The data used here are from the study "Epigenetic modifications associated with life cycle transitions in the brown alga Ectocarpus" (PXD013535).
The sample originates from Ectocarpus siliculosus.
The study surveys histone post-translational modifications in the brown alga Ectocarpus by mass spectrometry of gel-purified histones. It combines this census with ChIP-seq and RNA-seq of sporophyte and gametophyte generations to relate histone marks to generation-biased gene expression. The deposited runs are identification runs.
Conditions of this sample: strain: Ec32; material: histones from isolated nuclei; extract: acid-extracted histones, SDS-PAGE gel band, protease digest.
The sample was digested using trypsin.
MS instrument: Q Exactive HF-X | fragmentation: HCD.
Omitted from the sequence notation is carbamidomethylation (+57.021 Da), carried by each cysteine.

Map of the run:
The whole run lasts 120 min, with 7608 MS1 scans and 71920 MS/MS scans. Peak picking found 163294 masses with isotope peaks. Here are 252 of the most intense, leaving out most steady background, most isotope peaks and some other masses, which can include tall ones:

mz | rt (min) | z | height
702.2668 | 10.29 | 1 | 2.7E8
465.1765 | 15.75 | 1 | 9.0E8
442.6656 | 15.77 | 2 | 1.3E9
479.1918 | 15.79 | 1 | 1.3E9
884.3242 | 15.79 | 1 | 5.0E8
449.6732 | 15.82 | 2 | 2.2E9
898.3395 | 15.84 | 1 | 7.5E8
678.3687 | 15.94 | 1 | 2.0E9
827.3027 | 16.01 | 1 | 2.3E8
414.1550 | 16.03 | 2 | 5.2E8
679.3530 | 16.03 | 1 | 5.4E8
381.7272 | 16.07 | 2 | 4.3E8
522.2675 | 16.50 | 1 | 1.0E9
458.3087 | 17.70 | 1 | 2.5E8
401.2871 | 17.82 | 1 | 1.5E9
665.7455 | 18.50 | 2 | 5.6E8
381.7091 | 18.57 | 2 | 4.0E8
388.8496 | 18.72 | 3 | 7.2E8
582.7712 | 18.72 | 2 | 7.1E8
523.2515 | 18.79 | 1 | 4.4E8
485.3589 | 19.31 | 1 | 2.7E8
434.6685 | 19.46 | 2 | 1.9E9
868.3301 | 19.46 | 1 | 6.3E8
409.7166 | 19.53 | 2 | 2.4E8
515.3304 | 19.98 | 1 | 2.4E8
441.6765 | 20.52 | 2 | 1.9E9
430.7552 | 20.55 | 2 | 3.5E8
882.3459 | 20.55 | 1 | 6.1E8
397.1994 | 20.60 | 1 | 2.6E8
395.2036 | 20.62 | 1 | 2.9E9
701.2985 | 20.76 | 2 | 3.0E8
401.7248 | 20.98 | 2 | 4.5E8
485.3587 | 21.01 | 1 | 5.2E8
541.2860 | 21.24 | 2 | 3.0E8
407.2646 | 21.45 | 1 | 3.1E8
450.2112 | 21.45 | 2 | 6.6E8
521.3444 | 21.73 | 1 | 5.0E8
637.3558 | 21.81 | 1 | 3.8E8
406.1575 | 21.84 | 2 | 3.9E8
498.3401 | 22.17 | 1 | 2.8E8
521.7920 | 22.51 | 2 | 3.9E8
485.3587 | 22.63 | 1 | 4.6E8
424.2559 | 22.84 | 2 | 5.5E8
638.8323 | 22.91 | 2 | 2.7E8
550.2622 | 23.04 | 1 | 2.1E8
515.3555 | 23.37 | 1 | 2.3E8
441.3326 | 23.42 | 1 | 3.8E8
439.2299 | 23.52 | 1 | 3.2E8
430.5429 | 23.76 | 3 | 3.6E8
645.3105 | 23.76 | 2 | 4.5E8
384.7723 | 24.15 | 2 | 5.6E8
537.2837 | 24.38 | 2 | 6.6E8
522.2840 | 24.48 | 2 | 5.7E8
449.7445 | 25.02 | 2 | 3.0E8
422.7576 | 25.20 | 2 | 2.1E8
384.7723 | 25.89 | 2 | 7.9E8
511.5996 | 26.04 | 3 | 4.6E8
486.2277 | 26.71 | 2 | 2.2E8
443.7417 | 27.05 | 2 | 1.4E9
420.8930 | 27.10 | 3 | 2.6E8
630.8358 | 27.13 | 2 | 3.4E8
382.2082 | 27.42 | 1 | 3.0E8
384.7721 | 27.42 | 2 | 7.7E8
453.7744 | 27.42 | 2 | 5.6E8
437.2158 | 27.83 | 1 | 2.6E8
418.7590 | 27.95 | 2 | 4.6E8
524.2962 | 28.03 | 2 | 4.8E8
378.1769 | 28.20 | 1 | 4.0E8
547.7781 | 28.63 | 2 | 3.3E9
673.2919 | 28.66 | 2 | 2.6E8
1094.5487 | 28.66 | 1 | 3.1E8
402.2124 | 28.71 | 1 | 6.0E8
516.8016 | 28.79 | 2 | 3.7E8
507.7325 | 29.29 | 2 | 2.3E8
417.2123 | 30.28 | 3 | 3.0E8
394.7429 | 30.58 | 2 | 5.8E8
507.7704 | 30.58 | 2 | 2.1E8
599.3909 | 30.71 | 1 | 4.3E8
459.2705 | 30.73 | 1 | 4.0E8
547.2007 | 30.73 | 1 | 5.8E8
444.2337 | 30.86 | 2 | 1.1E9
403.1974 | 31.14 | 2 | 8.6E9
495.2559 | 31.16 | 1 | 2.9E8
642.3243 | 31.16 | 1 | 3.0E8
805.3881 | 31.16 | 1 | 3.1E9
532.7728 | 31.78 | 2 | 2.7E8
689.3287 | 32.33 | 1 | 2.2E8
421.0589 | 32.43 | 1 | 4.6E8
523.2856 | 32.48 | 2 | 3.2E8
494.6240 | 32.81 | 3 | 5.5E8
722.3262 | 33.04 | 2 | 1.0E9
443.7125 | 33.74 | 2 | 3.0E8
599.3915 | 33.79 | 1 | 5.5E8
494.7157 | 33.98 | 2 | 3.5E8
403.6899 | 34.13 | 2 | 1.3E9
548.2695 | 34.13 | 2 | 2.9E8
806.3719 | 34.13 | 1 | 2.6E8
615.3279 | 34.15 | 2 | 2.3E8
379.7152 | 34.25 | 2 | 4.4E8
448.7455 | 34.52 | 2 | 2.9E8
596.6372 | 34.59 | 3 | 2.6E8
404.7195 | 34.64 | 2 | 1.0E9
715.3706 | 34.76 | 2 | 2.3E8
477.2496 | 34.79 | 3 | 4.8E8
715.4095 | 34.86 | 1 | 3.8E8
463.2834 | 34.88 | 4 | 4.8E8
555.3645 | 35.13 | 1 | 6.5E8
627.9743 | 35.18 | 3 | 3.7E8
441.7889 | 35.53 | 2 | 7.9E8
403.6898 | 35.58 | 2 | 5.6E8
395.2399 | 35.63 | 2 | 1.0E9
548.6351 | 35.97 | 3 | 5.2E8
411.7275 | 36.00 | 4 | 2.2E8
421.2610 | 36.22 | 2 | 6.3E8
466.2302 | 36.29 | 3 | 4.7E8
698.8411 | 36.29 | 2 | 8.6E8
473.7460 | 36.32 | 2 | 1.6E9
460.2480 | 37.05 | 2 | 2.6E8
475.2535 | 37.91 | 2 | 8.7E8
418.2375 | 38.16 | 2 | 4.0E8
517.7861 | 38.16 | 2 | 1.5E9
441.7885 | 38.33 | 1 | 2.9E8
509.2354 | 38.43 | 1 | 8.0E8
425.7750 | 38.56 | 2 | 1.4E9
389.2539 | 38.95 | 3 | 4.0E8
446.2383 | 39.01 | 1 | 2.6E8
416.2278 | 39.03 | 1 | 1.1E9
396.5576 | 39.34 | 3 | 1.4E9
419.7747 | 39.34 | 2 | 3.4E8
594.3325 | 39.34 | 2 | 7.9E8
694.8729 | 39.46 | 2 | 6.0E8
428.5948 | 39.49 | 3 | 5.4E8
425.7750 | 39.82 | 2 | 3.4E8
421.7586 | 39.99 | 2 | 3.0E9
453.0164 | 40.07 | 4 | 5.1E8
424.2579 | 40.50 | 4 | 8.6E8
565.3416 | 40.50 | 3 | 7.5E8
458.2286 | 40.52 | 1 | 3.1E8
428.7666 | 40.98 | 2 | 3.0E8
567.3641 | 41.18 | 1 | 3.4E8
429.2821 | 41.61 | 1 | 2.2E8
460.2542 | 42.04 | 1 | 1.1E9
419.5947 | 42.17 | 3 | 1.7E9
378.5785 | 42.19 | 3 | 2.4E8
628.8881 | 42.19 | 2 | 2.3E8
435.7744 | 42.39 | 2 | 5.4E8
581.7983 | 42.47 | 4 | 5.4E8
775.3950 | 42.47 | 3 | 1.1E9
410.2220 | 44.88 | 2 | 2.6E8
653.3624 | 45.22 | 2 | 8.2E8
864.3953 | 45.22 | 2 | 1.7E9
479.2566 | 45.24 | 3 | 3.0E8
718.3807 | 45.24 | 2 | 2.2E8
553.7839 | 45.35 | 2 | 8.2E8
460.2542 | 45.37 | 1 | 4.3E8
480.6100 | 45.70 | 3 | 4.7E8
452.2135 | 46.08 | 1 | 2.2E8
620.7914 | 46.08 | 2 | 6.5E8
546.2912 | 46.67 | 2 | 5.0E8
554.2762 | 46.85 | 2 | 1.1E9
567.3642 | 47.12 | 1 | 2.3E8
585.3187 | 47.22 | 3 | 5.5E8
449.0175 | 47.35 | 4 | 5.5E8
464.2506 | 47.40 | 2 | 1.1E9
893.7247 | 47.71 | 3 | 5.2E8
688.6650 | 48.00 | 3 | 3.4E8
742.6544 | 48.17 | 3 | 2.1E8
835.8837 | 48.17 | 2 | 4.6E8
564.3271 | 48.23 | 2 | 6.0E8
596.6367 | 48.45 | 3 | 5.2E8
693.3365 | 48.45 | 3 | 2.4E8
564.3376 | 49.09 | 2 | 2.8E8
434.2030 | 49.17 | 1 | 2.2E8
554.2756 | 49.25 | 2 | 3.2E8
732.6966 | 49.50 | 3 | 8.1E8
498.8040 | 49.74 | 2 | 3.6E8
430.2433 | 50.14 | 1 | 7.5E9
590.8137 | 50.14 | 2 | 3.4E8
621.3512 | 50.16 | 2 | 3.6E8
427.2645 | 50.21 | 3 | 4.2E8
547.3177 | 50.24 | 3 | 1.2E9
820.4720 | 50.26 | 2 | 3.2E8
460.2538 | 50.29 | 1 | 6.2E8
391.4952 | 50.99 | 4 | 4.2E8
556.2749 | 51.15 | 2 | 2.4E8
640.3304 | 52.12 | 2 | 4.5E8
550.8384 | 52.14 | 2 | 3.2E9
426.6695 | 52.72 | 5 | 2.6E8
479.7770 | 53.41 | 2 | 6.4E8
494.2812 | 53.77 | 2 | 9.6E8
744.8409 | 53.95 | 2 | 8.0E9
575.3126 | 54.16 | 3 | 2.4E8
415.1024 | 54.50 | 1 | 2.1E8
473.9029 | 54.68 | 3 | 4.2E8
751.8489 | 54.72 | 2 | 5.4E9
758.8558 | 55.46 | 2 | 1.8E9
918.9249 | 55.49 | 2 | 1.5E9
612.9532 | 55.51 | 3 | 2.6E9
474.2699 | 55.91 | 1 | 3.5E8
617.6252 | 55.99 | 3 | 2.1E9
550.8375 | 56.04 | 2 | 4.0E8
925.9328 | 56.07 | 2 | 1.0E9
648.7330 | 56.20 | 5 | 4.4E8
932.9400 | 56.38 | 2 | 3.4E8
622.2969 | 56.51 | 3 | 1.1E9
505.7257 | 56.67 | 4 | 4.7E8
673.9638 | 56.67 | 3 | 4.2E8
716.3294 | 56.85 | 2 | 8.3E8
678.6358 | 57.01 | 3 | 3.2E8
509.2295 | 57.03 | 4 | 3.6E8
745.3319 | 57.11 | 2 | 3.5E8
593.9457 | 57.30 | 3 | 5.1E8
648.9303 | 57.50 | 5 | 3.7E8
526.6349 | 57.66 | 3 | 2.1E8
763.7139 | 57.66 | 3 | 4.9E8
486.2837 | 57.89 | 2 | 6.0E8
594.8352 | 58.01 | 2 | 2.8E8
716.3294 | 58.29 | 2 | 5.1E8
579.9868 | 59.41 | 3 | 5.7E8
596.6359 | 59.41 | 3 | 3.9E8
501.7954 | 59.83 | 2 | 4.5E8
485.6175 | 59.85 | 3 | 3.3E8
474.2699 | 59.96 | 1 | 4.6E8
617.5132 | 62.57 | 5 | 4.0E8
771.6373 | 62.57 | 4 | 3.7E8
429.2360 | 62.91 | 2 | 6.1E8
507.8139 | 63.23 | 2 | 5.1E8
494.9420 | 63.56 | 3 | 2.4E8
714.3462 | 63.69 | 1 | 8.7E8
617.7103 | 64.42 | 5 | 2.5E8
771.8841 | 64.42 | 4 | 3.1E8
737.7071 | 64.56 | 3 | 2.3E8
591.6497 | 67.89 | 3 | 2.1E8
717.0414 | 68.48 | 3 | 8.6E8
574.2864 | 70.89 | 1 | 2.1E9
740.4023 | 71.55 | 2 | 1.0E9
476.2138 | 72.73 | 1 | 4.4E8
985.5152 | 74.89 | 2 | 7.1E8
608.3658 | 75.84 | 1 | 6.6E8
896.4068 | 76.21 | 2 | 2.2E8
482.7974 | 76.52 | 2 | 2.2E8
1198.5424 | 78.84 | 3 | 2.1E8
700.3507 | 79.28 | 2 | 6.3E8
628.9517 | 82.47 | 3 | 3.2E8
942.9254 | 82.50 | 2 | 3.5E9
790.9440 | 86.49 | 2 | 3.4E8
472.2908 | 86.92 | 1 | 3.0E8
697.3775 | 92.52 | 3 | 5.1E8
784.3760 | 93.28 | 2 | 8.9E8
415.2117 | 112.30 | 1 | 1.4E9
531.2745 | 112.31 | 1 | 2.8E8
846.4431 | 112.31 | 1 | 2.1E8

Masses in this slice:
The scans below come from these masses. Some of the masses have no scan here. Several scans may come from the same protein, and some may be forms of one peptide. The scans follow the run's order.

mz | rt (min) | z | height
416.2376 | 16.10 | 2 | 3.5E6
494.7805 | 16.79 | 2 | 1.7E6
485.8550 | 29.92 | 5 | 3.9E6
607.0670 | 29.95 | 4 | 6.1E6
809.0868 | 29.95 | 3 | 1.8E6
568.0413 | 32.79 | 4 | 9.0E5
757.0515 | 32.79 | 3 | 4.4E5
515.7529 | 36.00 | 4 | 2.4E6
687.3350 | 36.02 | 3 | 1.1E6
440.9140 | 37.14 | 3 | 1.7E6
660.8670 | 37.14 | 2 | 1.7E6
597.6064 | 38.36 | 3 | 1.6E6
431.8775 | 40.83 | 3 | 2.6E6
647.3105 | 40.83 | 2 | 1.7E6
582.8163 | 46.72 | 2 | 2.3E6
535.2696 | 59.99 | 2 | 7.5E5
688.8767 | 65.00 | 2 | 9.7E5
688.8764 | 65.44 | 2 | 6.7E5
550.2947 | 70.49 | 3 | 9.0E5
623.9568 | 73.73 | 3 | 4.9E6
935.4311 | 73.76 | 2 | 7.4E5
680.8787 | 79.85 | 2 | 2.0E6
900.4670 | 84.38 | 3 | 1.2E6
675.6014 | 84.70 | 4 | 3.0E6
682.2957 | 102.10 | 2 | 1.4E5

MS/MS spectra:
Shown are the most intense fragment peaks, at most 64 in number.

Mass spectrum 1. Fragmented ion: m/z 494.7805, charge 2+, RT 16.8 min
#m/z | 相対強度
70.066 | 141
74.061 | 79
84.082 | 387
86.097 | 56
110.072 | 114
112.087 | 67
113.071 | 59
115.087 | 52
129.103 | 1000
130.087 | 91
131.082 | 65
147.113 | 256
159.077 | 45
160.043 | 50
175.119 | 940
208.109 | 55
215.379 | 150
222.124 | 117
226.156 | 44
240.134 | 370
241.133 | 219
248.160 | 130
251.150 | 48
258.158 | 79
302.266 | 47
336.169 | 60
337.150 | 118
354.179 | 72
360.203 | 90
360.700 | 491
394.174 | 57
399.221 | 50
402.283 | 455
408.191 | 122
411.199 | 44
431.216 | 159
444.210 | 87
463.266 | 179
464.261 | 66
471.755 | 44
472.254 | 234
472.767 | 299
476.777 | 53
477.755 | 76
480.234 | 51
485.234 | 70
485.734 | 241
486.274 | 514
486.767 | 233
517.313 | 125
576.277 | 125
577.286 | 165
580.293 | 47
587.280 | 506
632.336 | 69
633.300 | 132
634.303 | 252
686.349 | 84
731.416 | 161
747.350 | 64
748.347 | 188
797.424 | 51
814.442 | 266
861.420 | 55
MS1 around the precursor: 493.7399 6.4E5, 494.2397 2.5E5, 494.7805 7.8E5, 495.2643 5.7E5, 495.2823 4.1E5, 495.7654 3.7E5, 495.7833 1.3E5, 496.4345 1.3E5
Putative peptide: TRVDDVKR
Chance of being right: 99%
Fragment matches: a_1 (74.061), immonium K-NH3 (84.082), immonium R-NH3 (112.087), y_1 (175.119), b_2-NH3 (241.133), b_2 (258.158), y_3 (402.283), b_4 (472.254), p-NH3++ (486.274), y_4 (517.313), b_5 (587.280), y_5 (632.336), b_6 (686.349), y_6 (731.416), b_7-NH3 (797.424), b_7 (814.442)

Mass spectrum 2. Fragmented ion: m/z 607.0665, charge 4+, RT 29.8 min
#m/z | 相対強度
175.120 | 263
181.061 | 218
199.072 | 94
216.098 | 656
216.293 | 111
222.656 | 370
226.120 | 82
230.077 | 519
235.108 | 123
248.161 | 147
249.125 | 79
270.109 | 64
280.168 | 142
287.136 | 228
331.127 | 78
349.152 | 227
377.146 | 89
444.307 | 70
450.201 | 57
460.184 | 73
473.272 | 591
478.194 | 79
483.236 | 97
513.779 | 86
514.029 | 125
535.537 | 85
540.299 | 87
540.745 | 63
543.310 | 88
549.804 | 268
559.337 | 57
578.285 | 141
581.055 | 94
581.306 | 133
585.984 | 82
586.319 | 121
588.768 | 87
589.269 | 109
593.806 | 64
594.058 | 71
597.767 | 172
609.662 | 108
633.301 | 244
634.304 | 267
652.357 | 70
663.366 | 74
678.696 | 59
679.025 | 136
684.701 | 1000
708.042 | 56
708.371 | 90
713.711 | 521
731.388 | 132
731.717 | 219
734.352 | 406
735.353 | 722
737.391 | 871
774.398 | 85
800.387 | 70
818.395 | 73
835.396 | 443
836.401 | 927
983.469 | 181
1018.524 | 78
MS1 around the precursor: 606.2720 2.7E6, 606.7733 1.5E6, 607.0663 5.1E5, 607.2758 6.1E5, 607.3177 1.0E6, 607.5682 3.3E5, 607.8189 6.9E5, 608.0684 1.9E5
Putative peptide: SQASPQAHHRPEAIAAVDDIRR
Chance of being right: 99%
Fragment matches: y_1 (175.120), b_2-NH3 (199.072), b_2 (216.098), y_3++ (222.656), b_3-NH3 (270.109), y_4++ (280.168), b_3 (287.136), y_3 (444.307), y_19++++ (535.537), y_14+++ (540.299), y_4 (559.337), y_15+++ (585.984), y_15+++ M+1 (586.319), y_16+++ (609.662), y_17+++ (652.357), y_12++ (663.366), y_18+++ (684.701), y_19+++ (713.711), y_20+++ (737.391), b_16-NH3++ (818.395)
Probably mixed in: GGDFTTCPGATK [z=2] - b_3 (230.077), y_2 (248.161), b_4 (377.146), y_5 (473.272), b_5 (478.194), y_6 (633.301), y_7 (734.352), y_8 (835.396)

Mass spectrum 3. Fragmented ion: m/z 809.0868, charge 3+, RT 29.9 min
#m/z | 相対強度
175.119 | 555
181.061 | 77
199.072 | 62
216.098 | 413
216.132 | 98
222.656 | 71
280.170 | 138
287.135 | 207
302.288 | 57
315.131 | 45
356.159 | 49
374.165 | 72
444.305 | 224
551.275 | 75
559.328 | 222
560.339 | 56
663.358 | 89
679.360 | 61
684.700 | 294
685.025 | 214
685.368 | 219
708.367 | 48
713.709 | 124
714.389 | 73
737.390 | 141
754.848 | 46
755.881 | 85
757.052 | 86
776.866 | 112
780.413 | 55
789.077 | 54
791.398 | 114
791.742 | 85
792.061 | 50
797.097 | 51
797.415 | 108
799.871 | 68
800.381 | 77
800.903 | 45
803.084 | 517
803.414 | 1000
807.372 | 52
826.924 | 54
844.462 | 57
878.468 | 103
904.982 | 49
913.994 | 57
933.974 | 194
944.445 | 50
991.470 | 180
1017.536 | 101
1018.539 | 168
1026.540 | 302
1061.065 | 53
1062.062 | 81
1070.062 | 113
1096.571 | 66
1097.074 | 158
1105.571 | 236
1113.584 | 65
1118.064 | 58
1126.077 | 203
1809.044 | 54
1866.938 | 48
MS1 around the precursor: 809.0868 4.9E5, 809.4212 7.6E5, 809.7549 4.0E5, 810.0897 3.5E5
The same neutral mass as scan 2, in a different charge state and at about the same time. Shared peaks include scan 2's y_1, y_3, y_3++, y_4, y_4++, y_12++, y_19+++ and y_20+++.
Putative peptide: SQASPQAHHRPEAIAAVDDIRR
Chance of being right: 99%
Fragment matches: y_1 (175.119), b_2-NH3 (199.072), b_2 (216.098), y_3++ (222.656), y_4++ (280.170), b_3 (287.135), b_4-H2O (356.159), b_4 (374.165), y_3 (444.305), y_4 (559.328), y_12++ (663.358), y_19+++ (713.709), y_20+++ (737.390), b_14++ (755.881), b_15++ (791.398), p-H2O+++ (803.084), p-NH3+++ (803.414), b_8 (807.372), b_16++ (826.924), y_7 (844.462), y_15++ (878.468), y_16-H2O++ (904.982), y_16++ (913.994), b_18++ (933.974), b_9 (944.445), b_19++ (991.470), y_18-H2O++ (1017.536), y_18++ (1026.540), y_19-H2O++ (1061.065), y_19++ (1070.062), y_20-H2O++ (1096.571), y_20-NH3++ (1097.074), y_20++ (1105.571), b_21++ (1126.077), b_18 (1866.938)

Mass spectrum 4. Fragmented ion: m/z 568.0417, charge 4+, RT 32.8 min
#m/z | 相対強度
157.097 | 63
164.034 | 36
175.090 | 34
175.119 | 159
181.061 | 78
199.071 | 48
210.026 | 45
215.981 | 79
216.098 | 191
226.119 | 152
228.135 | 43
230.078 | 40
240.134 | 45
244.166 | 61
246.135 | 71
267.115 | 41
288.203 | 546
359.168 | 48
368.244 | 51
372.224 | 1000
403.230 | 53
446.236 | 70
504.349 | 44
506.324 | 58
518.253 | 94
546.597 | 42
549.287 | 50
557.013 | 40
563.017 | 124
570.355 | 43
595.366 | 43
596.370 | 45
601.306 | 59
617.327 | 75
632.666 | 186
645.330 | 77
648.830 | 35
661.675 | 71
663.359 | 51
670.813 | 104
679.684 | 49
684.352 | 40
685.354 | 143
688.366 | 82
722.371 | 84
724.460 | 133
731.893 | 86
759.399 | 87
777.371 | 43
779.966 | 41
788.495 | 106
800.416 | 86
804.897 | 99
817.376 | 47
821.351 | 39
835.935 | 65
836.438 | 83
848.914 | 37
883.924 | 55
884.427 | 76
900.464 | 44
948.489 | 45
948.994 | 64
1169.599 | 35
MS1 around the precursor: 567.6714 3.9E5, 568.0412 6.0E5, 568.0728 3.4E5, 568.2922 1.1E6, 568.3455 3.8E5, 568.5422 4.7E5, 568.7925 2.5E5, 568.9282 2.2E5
Relative to scan 2, the neutral mass is about 156.10 Da lighter. The peaks in common include that scan's b_2 and y_1. Shifted by that mass, divided by the ion's charge: that scan's y_3 to 288.203 (y_2 here), y_4 to 403.230 (y_3 here), y_18+++ to 632.666 (y_17+++ here), y_19+++ to 661.675 (y_18+++ here), y_20+++ to 685.354 (y_19+++ here).
Putative peptide: SQASPQAHHRPEAIAAVDDIR
Chance of being right: 99%
Fragment matches: y_1 (175.119), b_2-NH3 (199.071), b_2 (216.098), y_2 (288.203), y_3 (403.230), y_4 (518.253), y_5 (617.327), y_17+++ (632.666), y_18+++ (661.675), y_12++ (663.359), y_19+++ (685.354), y_6 (688.366), y_13++ (731.893), y_7 (759.399), y_14++ (800.416), y_15++ (835.935), y_15++ M+1 (836.438), y_17++ (948.489), y_17++ M+1 (948.994), y_11 (1169.599)

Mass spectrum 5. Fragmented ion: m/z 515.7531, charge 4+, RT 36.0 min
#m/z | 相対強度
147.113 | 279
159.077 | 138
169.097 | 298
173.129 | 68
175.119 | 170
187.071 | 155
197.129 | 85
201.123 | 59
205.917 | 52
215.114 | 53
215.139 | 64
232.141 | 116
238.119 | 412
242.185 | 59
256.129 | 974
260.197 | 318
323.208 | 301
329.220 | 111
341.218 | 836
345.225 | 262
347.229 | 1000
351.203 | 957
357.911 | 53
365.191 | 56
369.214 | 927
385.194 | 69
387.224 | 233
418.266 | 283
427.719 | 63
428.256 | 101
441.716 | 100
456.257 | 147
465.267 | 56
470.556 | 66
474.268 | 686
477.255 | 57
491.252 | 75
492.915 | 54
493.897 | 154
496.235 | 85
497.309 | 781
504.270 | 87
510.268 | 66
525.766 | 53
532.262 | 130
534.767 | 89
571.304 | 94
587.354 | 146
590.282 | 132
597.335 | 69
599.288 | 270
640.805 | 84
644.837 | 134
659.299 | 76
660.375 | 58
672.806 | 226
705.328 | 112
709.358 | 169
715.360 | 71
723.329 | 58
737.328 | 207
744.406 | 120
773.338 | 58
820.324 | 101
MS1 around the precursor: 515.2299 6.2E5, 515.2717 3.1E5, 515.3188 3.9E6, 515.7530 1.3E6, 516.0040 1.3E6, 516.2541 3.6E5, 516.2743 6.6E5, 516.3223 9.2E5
Putative peptide: LREAM(ox)QHVSEM(ox)EIELGR
Chance of being right: 99%
Fragment matches: y_1 (175.119), y_2-NH3 (215.114), y_2 (232.141), y_3 (345.225), QHV internal (365.191), b_7++ (441.716), y_4-H2O (456.257), y_4 (474.268), b_8++ (491.252), b_9-H2O++ (525.766), b_9++ (534.767), y_5 (587.354), b_10-H2O++ (590.282), b_10++ (599.288), b_11++ (672.806), b_12++ (737.328)

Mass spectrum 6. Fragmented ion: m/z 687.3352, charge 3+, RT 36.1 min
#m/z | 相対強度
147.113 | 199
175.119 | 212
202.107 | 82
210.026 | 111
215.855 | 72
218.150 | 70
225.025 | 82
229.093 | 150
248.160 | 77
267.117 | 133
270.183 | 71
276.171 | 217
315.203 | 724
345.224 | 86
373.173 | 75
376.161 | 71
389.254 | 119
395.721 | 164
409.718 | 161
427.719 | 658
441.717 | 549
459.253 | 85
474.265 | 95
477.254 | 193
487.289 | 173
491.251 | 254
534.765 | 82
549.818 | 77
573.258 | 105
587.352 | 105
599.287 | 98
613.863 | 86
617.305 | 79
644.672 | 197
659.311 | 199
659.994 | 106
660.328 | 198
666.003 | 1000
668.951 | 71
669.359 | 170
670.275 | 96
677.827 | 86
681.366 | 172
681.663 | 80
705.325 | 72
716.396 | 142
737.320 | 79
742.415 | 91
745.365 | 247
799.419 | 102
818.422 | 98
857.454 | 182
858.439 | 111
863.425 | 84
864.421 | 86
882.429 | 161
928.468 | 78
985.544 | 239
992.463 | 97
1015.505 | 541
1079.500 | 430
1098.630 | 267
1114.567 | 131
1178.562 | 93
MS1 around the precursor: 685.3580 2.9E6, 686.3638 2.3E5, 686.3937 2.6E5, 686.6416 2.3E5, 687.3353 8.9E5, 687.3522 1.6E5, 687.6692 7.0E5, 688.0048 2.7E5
Same neutral mass as scan 5, at another charge and at about the same time. Recurring here: that scan's b_8++, b_9++, b_10++, b_12++, y_1, y_3, y_4 and y_5.
Putative peptide: LREAM(ox)QHVSEM(ox)EIELGR
Chance of being right: 99%
Fragment matches: y_1 (175.119), y_3 (345.224), b_7++ (441.717), y_4 (474.265), b_8++ (491.251), b_9++ (534.765), y_5 (587.352), b_10++ (599.287), b_5 (617.305), p-CH4SO+++ (666.003), b_6-CH4SO (681.366), p-NH3+++ (681.663), y_6 (716.396), b_12++ (737.320), b_6 (745.365), b_7-CH4SO (818.422), y_7 (863.425), b_7-H2O (864.421), b_7 (882.429), y_8-CH4SO (928.468), y_8 (992.463), y_9-CH4SO (1015.505), y_9 (1079.500), y_10-CH4SO (1114.567), y_10 (1178.562)

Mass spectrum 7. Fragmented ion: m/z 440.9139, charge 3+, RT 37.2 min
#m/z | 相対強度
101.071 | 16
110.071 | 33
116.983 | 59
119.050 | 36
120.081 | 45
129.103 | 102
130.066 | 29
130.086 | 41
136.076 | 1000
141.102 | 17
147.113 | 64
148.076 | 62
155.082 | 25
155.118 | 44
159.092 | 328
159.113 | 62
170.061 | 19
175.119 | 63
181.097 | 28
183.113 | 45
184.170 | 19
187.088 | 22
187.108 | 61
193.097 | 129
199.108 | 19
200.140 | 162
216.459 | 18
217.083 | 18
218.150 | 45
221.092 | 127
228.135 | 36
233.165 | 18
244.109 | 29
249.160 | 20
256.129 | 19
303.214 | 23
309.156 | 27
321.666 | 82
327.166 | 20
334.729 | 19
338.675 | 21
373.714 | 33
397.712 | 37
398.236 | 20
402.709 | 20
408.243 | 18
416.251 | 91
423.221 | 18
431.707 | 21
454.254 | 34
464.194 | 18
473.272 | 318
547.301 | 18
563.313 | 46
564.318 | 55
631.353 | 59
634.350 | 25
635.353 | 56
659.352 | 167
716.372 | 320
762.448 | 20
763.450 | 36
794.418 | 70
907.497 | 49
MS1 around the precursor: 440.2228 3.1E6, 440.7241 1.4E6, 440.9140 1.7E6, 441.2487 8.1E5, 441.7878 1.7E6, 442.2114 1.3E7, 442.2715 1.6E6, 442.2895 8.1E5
Putative peptide: NISVLYAQEKR
Chance of being right: 99%
Fragment matches: immonium Q (101.071), immonium Y (136.076), y_1 (175.119), a_2 (200.140), b_2 (228.135), y_2 (303.214), y_6++ (397.712), y_7++ (454.254), y_9++ (547.301), y_5 (631.353), y_6 (794.418), y_7 (907.497)
Probably mixed in: YGWGPTAK [z=2] - y_1 (147.113), y_2 (218.150), b_2 (221.092), y_4 (416.251), b_4 (464.194), y_5 (473.272), y_6 (659.352), y_7 (716.372)

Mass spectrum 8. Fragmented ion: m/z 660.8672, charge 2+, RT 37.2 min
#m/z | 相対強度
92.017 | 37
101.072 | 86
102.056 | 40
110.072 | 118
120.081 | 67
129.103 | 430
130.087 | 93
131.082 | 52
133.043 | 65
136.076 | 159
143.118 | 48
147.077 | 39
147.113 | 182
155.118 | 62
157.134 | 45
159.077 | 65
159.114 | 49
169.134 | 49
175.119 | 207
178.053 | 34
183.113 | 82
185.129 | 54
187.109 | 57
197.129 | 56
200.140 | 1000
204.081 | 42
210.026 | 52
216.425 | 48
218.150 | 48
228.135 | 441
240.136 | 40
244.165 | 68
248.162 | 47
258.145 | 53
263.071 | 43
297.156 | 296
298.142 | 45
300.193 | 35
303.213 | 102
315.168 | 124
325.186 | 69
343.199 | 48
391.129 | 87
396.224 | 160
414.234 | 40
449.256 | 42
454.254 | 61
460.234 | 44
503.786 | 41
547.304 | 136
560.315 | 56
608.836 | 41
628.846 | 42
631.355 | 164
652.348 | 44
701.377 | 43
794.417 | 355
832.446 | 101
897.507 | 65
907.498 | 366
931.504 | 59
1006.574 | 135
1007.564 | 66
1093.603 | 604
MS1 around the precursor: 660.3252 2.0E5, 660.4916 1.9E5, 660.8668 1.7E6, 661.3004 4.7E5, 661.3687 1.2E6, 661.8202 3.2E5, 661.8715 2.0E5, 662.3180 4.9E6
Same neutral mass as scan 7, in a different charge state and at about the same time. Recurring here: scan 7's b_2, y_1, y_2, y_5, y_6, y_7, y_7++ and y_9++.
Putative peptide: NISVLYAQEKR
Chance of being right: 99%
Fragment matches: immonium Q (101.072), immonium E (102.056), immonium Y (136.076), SV-CO internal (159.114), y_1 (175.119), SV internal (187.109), a_2 (200.140), b_2 (228.135), EK-H2O internal (240.136), EK internal (258.145), b_3-H2O (297.156), b_3-NH3 (298.142), ISV internal (300.193), y_2 (303.213), b_3 (315.168), b_4-H2O (396.224), b_4 (414.234), y_7++ (454.254), y_8++ (503.786), y_9++ (547.304), y_4 (560.315), y_5 (631.355), p-NH3++ (652.348), y_6 (794.417), y_7 (907.498), y_8 (1006.574), y_9 (1093.603)

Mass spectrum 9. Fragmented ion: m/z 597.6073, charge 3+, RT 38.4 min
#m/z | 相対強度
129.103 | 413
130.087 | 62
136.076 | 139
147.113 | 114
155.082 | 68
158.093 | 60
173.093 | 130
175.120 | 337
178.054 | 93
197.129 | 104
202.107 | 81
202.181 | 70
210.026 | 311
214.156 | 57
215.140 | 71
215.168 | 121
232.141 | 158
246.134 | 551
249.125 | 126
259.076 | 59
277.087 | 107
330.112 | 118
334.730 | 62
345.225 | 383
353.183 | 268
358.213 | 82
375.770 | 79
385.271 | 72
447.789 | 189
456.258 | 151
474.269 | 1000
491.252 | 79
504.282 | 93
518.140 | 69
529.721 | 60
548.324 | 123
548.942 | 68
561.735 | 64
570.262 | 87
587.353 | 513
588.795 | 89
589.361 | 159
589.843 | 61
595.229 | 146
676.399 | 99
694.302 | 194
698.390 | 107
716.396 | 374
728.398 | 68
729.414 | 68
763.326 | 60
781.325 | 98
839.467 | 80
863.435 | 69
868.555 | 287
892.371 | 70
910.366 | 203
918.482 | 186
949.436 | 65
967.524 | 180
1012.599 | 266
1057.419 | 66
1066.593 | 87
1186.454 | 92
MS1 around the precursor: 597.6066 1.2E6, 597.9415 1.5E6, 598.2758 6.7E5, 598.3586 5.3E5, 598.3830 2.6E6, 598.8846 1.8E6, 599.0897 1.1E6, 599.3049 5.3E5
Relative to scan 5, this peptide measures about 269.18 Da lighter. Recurring here: scan 5's y_1, y_2, y_3, y_4 and y_5.
Putative peptide: EAM(ox)QHVSEM(ox)EIELGR
Chance of being right: 98%
Fragment matches: y_1-NH3 (158.093), a_2 (173.093), y_1 (175.120), y_2 (232.141), EM(ox)-H2O internal (259.076), EM(ox) internal (277.087), b_3-H2O (330.112), y_3 (345.225), y_4-H2O (456.258), y_4 (474.269), y_5 (587.353), b_5-H2O (595.229), b_6-H2O (694.302), y_6-H2O (698.390), y_6 (716.396), b_7-H2O (781.325), y_7 (863.435), b_9-H2O (1057.419), b_10-H2O (1186.454)
Probably mixed in: KVQYSLTSIR [z=2] - y_6 (676.399), y_7 (839.467), y_8 (967.524), y_9 (1066.593)

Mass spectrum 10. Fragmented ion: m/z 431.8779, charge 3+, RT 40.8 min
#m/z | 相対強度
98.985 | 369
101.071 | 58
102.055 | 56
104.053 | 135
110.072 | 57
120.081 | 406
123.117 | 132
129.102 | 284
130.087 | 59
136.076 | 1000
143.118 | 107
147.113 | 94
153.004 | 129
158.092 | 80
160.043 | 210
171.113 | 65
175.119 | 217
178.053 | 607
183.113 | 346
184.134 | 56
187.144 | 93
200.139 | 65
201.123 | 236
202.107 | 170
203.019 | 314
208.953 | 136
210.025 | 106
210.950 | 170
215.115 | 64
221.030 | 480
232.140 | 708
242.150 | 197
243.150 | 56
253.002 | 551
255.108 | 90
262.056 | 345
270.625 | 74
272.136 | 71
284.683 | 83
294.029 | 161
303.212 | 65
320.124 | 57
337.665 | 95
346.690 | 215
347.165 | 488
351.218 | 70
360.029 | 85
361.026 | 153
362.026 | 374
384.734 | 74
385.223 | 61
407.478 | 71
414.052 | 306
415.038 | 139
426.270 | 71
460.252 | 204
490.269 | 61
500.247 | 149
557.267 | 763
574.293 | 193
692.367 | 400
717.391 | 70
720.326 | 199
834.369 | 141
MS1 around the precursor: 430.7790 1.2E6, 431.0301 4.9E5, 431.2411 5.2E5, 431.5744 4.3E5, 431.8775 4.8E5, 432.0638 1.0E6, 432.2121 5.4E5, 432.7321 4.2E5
Putative peptide: DRLDGYNLDGR
Chance of being right: 99%
Fragment matches: immonium Y (136.076), y_1-NH3 (158.092), y_1 (175.119), y_2-NH3 (215.115), y_2 (232.140), b_2-NH3 (255.108), b_5-NH3++ (270.625), b_2 (272.136), y_3 (347.165), b_3 (385.223), y_4 (460.252), b_4 (500.247), b_5 (557.267), y_5 (574.293), b_6 (720.326), b_7 (834.369)

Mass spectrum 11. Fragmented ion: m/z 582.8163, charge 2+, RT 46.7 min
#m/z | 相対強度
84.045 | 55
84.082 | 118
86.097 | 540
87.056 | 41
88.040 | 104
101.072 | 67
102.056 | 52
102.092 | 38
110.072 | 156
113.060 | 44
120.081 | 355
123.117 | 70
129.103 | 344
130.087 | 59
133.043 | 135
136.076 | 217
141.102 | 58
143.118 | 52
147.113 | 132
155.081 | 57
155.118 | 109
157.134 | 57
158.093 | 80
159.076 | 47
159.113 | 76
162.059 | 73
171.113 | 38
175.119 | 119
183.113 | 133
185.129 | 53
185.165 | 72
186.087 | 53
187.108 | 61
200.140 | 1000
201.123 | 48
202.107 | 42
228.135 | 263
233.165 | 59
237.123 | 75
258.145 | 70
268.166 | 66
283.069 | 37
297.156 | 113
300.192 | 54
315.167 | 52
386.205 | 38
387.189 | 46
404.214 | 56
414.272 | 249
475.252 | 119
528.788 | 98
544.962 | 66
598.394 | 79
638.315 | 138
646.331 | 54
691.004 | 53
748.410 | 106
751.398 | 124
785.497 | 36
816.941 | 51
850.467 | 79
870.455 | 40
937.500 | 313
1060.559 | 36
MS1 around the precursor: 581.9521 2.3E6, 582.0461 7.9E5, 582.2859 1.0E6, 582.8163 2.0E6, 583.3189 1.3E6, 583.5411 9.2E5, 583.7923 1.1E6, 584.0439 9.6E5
Compared with scan 8, this peptide measures about 156.10 Da lighter. Shared peaks include that scan's b_2 and b_3. Moved by the same mass: scan 8's y_2 to 147.113 (y_1 here), y_4 to 404.214 (y_3 here), y_5 to 475.252 (y_4 here), y_6 to 638.315 (y_5 here), y_7 to 751.398 (y_6 here).
Putative peptide: NISVLYAQEK
Chance of being right: 99%
Fragment matches: immonium E-H2O (84.045), immonium K-NH3 (84.082), immonium L/I (86.097), a_1 (87.056), immonium Q (101.072), immonium E (102.056), y_1-H2O (129.103), y_1-NH3 (130.087), immonium Y (136.076), y_1 (147.113), SV-CO internal (159.113), IS-H2O internal (183.113), SV internal (187.108), a_2 (200.140), IS internal (201.123), b_2 (228.135), y_2-H2O (258.145), b_3-H2O (297.156), ISV internal (300.192), b_3 (315.167), y_3-H2O (386.205), y_3-NH3 (387.189), y_3 (404.214), y_4 (475.252), y_5 (638.315), y_6 (751.398), y_7 (850.467), y_8 (937.500)

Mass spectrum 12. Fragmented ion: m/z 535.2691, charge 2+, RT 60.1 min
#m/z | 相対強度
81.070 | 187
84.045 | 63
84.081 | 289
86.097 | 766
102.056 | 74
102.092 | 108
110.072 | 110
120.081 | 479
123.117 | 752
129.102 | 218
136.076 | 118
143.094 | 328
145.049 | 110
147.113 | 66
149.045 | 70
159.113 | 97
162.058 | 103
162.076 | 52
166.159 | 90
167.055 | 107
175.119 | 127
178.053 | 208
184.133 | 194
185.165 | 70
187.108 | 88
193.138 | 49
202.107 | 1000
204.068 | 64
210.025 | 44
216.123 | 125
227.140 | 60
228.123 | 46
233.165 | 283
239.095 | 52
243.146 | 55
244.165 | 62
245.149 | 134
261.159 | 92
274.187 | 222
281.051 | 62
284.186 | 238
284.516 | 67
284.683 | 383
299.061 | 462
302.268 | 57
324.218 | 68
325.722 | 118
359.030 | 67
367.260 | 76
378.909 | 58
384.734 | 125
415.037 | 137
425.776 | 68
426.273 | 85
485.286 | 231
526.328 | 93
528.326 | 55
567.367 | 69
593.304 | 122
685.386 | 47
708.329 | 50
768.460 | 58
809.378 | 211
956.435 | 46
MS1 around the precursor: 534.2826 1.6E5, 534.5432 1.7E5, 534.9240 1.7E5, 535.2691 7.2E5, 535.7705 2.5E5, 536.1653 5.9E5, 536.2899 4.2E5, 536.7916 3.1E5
Putative peptide: IFTDFGDVR
Chance of being right: 99%
Fragment matches: immonium L/I (86.097), immonium F (120.081), y_1 (175.119), a_2 (233.165), b_2-H2O (243.146), b_2 (261.159), y_2 (274.187), y_5 (593.304), y_6 (708.329), y_7 (809.378)

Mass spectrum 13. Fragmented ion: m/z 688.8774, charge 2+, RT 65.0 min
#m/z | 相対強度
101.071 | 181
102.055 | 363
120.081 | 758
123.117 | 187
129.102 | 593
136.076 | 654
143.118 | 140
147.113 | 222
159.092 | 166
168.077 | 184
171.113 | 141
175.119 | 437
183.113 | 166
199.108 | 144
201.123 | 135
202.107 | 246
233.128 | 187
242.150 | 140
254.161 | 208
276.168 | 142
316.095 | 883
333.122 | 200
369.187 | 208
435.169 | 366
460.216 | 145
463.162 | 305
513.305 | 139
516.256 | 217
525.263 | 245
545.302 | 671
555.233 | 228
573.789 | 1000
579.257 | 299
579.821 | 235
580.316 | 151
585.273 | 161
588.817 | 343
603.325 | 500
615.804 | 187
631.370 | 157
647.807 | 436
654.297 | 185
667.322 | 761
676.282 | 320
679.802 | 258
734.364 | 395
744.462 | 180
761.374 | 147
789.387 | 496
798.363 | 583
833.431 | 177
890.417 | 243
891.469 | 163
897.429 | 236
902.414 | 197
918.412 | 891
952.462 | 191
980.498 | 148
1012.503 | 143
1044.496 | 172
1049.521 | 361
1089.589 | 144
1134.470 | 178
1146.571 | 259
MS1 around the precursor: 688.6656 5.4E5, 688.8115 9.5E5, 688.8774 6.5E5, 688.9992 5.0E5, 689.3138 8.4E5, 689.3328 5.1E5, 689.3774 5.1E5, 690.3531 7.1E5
Putative peptide: LSSPTM(ox)LELLTR
Chance of being right: 90%
Fragment matches: immonium E (102.055), y_1 (175.119), b_2-H2O (183.113), b_2 (201.123), y_2 (276.168), y_9-CH4SO++ (513.305), y_9++ (545.302), y_10++ (588.817), y_6 (744.462), y_9 (1089.589)
Probably mixed in: QGM(ox)FVMPFM(ox)TR [z=2] - b_3 (333.122), b_5 (579.257), y_5 (667.322), y_6 (798.363), y_7 (897.429), y_8 (1044.496)

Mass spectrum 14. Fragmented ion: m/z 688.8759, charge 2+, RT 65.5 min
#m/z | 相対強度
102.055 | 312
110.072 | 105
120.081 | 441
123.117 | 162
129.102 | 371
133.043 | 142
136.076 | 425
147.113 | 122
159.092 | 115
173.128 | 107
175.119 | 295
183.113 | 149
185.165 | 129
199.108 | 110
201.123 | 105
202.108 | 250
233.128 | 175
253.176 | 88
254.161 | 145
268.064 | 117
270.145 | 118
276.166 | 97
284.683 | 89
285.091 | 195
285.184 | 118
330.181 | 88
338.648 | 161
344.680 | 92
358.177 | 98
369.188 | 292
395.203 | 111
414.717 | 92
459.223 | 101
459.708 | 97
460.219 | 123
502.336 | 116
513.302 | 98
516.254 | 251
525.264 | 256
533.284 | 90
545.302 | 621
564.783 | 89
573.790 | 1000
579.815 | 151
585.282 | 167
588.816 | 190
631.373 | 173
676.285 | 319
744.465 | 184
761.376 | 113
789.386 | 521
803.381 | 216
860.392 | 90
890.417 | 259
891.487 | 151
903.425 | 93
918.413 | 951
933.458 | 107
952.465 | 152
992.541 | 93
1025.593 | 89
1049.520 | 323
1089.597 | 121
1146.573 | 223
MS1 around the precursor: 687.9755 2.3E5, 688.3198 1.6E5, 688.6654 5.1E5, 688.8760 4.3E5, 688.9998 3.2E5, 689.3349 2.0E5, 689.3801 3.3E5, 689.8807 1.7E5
The same precursor as scan 13. The peaks in common include that scan's b_2, y_1, y_2, y_6, y_9, y_9++ and y_10++.
Putative peptide: LSSPTM(ox)LELLTR
Chance of being right: 99%
Fragment matches: immonium E (102.055), a_2 (173.128), y_1 (175.119), b_2-H2O (183.113), b_2 (201.123), b_3-H2O (270.145), y_2 (276.166), y_4 (502.336), y_9-CH4SO++ (513.302), y_9++ (545.302), y_10-H2O++ (579.815), y_10++ (588.816), y_5 (631.373), y_6 (744.465), y_7 (891.487), y_8 (992.541), y_9-CH4SO (1025.593), y_9 (1089.597)

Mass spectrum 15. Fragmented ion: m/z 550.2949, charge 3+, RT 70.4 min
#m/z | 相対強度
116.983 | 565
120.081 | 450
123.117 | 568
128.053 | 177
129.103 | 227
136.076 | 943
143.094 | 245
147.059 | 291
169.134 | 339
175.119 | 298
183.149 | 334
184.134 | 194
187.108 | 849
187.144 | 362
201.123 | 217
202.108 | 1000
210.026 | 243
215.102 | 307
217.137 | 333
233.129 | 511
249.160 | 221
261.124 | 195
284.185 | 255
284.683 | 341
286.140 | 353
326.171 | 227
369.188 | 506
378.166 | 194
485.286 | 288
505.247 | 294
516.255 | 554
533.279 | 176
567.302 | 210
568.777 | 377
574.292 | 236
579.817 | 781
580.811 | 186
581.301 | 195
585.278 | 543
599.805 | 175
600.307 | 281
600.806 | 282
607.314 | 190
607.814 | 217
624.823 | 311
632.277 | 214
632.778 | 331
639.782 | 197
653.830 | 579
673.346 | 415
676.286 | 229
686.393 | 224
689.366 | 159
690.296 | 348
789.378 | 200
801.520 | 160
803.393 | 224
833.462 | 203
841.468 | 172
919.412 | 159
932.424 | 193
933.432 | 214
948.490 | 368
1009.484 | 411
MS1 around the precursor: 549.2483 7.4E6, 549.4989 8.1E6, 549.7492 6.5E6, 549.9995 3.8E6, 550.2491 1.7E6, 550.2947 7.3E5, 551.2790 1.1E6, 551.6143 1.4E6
Putative peptide: DVYLPLDFGTQKPR
Chance of being right: 99%
Fragment matches: immonium F (120.081), immonium Y (136.076), y_1 (175.119), a_2 (187.108), b_2 (215.102), PLD internal (326.171), b_3 (378.166), y_10++ (579.817), y_6 (686.393), y_7 (833.462), y_8 (948.490)

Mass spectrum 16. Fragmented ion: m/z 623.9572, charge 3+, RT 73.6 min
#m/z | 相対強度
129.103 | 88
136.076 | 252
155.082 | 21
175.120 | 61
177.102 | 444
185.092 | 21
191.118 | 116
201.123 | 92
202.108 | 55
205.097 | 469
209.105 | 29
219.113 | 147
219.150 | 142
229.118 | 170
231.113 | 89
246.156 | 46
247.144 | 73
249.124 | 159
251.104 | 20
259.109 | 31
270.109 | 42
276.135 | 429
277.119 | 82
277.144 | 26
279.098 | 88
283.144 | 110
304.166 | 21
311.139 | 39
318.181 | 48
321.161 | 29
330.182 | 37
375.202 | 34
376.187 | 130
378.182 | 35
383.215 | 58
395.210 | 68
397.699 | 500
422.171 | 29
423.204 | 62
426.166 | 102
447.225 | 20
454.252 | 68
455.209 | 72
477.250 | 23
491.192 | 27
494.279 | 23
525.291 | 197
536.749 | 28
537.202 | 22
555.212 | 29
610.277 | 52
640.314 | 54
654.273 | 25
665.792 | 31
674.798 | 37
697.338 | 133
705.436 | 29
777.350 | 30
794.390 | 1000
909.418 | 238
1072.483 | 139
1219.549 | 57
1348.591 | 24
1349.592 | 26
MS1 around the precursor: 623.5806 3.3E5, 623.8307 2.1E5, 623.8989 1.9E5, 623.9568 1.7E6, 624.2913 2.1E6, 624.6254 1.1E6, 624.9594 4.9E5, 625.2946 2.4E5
Putative peptide: GFAFVEFYDPGDAAHAR
Chance of being right: 99%
Fragment matches: immonium Y (136.076), PG internal (155.082), y_1 (175.120), a_2 (177.102), FA-CO internal (191.118), VE-CO internal (201.123), b_2 (205.097), AH internal (209.105), FA internal (219.113), FV-CO internal (219.150), VE internal (229.118), y_2 (246.156), FV internal (247.144), EF-CO internal (249.124), YD-CO internal (251.104), EF-H2O internal (259.109), DPG internal (270.109), b_3 (276.135), EF internal (277.119), YD internal (279.098), FY-CO internal (283.144), FY internal (311.139), AFV internal (318.181), FVE internal (376.187), y_3 (383.215), a_4 (395.210), y_8++ (397.699), b_4 (423.204), FYD internal (426.166), AFVE internal (447.225), y_4 (454.252), y_9++ (455.209), y_5 (525.291), y_10++ (536.749), EFYD internal (555.212), y_11++ (610.277), y_6 (640.314), y_12-H2O++ (665.792), y_12++ (674.798), y_7 (697.338), y_8 (794.390), y_9 (909.418), y_10 (1072.483), y_11 (1219.549), y_12 (1348.591), y_12 M+1 (1349.592)

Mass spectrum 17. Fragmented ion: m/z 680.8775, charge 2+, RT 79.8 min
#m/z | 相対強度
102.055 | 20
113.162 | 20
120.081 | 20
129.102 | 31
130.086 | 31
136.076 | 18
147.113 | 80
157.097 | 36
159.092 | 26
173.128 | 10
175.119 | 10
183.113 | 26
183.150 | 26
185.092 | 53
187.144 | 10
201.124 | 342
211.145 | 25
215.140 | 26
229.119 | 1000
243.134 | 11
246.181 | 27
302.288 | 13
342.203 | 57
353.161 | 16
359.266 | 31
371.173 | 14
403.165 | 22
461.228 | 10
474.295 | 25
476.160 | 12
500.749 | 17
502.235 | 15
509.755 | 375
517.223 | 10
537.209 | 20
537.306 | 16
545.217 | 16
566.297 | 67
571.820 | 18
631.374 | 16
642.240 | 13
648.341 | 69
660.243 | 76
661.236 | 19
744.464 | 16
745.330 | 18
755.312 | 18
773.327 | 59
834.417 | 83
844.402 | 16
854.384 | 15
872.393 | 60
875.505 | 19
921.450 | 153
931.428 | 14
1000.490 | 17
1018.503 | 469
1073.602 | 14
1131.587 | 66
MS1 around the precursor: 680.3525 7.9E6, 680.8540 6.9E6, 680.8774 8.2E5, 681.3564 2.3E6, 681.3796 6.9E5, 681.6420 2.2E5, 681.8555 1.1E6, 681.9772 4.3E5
Against scan 14, the neutral mass is about 16.00 Da lighter. Shared peaks include that scan's b_2, y_1, y_5 and y_6. Shifted by that mass, divided by the ion's charge: that scan's y_7 to 875.505, y_9 to 1073.602, y_9++ to 537.306.
Putative peptide: LSSPTMLELLTR
Chance of being right: 90%
Fragment matches: immonium E (102.055), a_2 (173.128), y_1 (175.119), b_2-H2O (183.113), b_2 (201.124), y_9++ (537.306), y_10-H2O++ (571.820), y_5 (631.374), y_6 (744.464), y_7 (875.505), y_9 (1073.602)

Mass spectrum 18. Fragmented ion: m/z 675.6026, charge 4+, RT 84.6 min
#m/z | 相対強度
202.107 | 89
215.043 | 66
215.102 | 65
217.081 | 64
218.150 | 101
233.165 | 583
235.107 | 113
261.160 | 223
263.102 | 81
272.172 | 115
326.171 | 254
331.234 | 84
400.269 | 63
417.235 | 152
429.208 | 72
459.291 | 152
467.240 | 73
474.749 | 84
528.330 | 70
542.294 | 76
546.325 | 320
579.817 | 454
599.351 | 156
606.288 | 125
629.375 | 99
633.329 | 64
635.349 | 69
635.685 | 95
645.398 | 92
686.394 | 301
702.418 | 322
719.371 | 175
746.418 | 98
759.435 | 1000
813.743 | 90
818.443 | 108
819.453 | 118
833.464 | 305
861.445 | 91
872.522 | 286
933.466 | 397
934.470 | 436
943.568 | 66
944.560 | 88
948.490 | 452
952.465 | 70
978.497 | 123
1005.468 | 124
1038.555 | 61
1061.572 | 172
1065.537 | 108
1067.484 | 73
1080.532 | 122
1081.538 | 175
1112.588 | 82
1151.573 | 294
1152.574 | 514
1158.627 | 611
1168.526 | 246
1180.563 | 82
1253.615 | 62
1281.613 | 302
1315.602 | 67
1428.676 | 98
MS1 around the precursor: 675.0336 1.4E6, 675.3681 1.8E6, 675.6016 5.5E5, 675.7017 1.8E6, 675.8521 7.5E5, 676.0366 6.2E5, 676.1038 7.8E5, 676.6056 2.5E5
Compared with scan 15, this peptide measures about 1050.52 Da heavier. Shared peaks include scan 15's y_6, y_7, y_8 and y_10++. Moved by the same mass: scan 15's b_3 to 1428.676 (b_12 here).
Putative peptide: IFTDFGDVRDVYLPLDFGTQKPR
Chance of being right: 99%
Fragment matches: a_2 (233.165), b_2 (261.160), y_2 (272.172), PLD internal (326.171), y_3 (400.269), y_7++ (417.235), y_8++ (474.749), y_4 (528.330), y_10++ (579.817), b_5-H2O (606.288), y_5 (629.375), y_16+++ (635.349), y_16+++ M+1 (635.685), y_6 (686.394), y_21+++ (813.743), y_7 (833.464), y_8 (948.490), y_18++ (1038.555), y_9 (1061.572), y_10 (1158.627), b_12 (1428.676)
Probably mixed in: KESNFLVDFALGGVSGAIAK [z=3] - y_2 (218.150), y_3 (331.234), y_5 (459.291), y_6 (546.325), y_8 (702.418), b_6 (719.371), y_9 (759.435), b_7 (818.443), y_10 (872.522), b_8 (933.466), b_9 (1080.532), b_10 (1151.573)

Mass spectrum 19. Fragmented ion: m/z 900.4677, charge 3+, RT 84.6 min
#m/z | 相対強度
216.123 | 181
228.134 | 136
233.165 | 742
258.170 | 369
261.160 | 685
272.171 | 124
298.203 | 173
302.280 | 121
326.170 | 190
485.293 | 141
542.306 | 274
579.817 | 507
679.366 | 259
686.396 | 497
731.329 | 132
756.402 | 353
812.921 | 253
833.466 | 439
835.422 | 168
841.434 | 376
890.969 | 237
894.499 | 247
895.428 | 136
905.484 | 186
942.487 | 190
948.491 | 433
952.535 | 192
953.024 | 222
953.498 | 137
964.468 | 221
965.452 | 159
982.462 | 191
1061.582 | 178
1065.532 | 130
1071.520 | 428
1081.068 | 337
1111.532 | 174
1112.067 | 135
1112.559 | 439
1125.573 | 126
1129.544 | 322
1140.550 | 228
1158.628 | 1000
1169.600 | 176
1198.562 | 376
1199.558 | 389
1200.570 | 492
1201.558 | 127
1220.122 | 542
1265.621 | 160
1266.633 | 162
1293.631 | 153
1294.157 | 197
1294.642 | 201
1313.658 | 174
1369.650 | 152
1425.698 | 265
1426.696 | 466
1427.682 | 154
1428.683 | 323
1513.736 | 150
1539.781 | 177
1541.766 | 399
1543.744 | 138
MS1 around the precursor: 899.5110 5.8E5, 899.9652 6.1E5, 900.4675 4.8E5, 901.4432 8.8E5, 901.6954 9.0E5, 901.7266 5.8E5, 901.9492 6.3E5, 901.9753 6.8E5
Same neutral mass as scan 18, in a different charge state and at about the same time. The peaks in common include scan 18's b_12, y_2, y_6, y_7, y_8, y_9, y_10 and y_10++.
Putative peptide: IFTDFGDVRDVYLPLDFGTQKPR
Chance of being right: 99%
Fragment matches: a_2 (233.165), b_2 (261.160), y_2 (272.171), PLD internal (326.170), y_10++ (579.817), y_6 (686.396), y_7 (833.466), b_8 (895.428), y_8 (948.491), y_16++ (952.535), y_9 (1061.582), y_10 (1158.628), y_20++ (1169.600), y_21++ (1220.122), b_11 (1265.621), b_11 M+1 (1266.633), b_12 (1428.683), b_13 (1541.766)

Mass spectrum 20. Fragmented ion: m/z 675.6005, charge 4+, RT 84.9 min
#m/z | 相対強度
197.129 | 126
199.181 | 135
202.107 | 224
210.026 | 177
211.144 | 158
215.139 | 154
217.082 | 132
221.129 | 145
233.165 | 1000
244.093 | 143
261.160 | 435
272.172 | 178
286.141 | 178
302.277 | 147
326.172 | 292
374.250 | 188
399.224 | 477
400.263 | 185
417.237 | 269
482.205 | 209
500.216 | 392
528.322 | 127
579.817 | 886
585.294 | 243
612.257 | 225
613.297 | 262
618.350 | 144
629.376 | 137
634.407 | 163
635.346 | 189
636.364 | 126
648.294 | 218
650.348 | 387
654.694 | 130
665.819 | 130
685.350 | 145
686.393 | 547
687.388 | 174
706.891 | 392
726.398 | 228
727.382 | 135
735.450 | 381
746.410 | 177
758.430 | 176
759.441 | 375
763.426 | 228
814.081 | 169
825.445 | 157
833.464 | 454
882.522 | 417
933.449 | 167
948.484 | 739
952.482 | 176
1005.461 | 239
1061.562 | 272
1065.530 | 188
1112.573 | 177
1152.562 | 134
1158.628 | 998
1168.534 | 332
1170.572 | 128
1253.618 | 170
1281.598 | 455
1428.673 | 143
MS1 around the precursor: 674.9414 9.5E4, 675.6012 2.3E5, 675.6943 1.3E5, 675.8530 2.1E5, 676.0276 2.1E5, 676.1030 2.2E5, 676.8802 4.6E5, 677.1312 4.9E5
The same neutral mass as scan 19, in a different charge state and at about the same time. The peaks in common include scan 19's b_12, y_2, y_6, y_7, y_8, y_9, y_10 and y_10++.
Putative peptide: IFTDFGDVRDVYLPLDFGTQKPR
Chance of being right: 99%
Fragment matches: a_2 (233.165), b_2 (261.160), y_2 (272.172), PLD internal (326.172), y_3 (400.263), y_7++ (417.237), y_4 (528.322), y_10++ (579.817), y_5 (629.376), y_16+++ (635.346), y_11++ (636.364), y_6 (686.393), y_13-H2O++ (758.430), y_7 (833.464), y_8 (948.484), y_9 (1061.562), y_10 (1158.628), b_12 (1428.673)

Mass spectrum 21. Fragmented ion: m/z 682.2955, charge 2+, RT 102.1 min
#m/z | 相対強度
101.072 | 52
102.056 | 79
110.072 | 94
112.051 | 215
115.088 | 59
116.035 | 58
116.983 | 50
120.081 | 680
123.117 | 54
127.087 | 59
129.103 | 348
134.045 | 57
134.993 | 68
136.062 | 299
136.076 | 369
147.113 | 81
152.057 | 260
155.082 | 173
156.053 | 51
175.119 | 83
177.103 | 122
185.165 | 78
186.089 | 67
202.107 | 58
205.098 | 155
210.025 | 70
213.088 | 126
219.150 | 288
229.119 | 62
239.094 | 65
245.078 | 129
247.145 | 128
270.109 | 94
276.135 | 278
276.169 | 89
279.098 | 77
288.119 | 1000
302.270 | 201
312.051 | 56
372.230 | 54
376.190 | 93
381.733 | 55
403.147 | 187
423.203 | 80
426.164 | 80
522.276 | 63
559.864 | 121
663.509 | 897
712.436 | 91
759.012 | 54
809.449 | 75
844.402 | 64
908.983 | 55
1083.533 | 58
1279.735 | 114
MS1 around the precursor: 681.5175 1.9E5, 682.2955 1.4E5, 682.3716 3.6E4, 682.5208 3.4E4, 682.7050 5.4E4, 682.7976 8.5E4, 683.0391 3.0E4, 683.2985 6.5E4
Against scan 16, this peptide measures about 506.27 Da lighter. Shared peaks include that scan's b_2, b_3 and b_4. Moved by the same mass: scan 16's y_6 to 134.045 (y_1 here), y_8 to 288.119 (y_3 here), y_9 to 403.147 (y_4 here).
Putative peptide: GFAFVEFYDPGD
Chance of being right: 99%
Fragment matches: immonium E (102.056), y_1-H2O (116.035), immonium F (120.081), y_1 (134.045), immonium Y (136.076), a_2 (177.103), b_2 (205.098), y_3-H2O (270.109), b_3 (276.135), y_3 (288.119), FVE internal (376.190), y_4 (403.147), b_4 (423.203), FYD internal (426.164), b_5 (522.276)

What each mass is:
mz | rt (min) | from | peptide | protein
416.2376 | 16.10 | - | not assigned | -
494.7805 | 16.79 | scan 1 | TRVDDVKR | RRM domain-containing protein (D7FRC3)
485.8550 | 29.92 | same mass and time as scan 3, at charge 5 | SQASPQAHHRPEAIAAVDDIRR | Uncharacterized protein (D7FI52)
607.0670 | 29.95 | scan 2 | SQASPQAHHRPEAIAAVDDIRR | Uncharacterized protein (D7FI52)
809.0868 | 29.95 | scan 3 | SQASPQAHHRPEAIAAVDDIRR | Uncharacterized protein (D7FI52)
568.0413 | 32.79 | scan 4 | SQASPQAHHRPEAIAAVDDIR | Uncharacterized protein (D7FI52)
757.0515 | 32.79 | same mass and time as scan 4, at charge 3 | SQASPQAHHRPEAIAAVDDIR | Uncharacterized protein (D7FI52)
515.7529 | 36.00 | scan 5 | LREAM(ox)QHVSEM(ox)EIELGR | Uncharacterized protein (D7FI52)
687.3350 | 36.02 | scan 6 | LREAM(ox)QHVSEM(ox)EIELGR | Uncharacterized protein (D7FI52)
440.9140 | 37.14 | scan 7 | NISVLYAQEKR | RRM domain-containing protein (D7FRC3)
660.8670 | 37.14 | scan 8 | NISVLYAQEKR | RRM domain-containing protein (D7FRC3)
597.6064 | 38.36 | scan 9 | EAM(ox)QHVSEM(ox)EIELGR | Uncharacterized protein (D7FI52)
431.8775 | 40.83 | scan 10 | DRLDGYNLDGR | RRM domain-containing protein (D7FRC3)
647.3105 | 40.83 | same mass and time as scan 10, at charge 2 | DRLDGYNLDGR | RRM domain-containing protein (D7FRC3)
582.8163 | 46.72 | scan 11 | NISVLYAQEK | RRM domain-containing protein (D7FRC3)
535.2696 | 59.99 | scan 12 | IFTDFGDVR | RRM domain-containing protein (D7FRC3)
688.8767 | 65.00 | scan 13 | LSSPTM(ox)LELLTR | Uncharacterized protein (D7FI52)
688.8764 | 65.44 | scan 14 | LSSPTM(ox)LELLTR | Uncharacterized protein (D7FI52)
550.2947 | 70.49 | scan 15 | DVYLPLDFGTQKPR | RRM domain-containing protein (D7FRC3)
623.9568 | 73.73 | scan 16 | GFAFVEFYDPGDAAHAR | RRM domain-containing protein (D7FRC3)
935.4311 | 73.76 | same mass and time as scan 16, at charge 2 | GFAFVEFYDPGDAAHAR | RRM domain-containing protein (D7FRC3)
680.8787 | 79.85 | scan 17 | LSSPTMLELLTR | Uncharacterized protein (D7FI52)
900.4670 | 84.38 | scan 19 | IFTDFGDVRDVYLPLDFGTQKPR | RRM domain-containing protein (D7FRC3)
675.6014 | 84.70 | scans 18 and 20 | IFTDFGDVRDVYLPLDFGTQKPR | RRM domain-containing protein (D7FRC3)
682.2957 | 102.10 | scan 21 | GFAFVEFYDPGD | RRM domain-containing protein (D7FRC3)

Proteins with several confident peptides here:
- Scans 1, 7, 8, 10, 11, 12, 15, 16, 18, 19, 20 and 21: 9 peptides of RRM domain-containing protein (Esi_0212_0057, D7FRC3). These scans cover residues 44-113 of its 270 residues.
- Scans 2, 3, 4, 5, 6, 9, 13, 14 and 17: 5 peptides of Uncharacterized protein (Esi_0117_0062, D7FI52). These scans cover residues 58-96 and 116-127 of its 156 residues.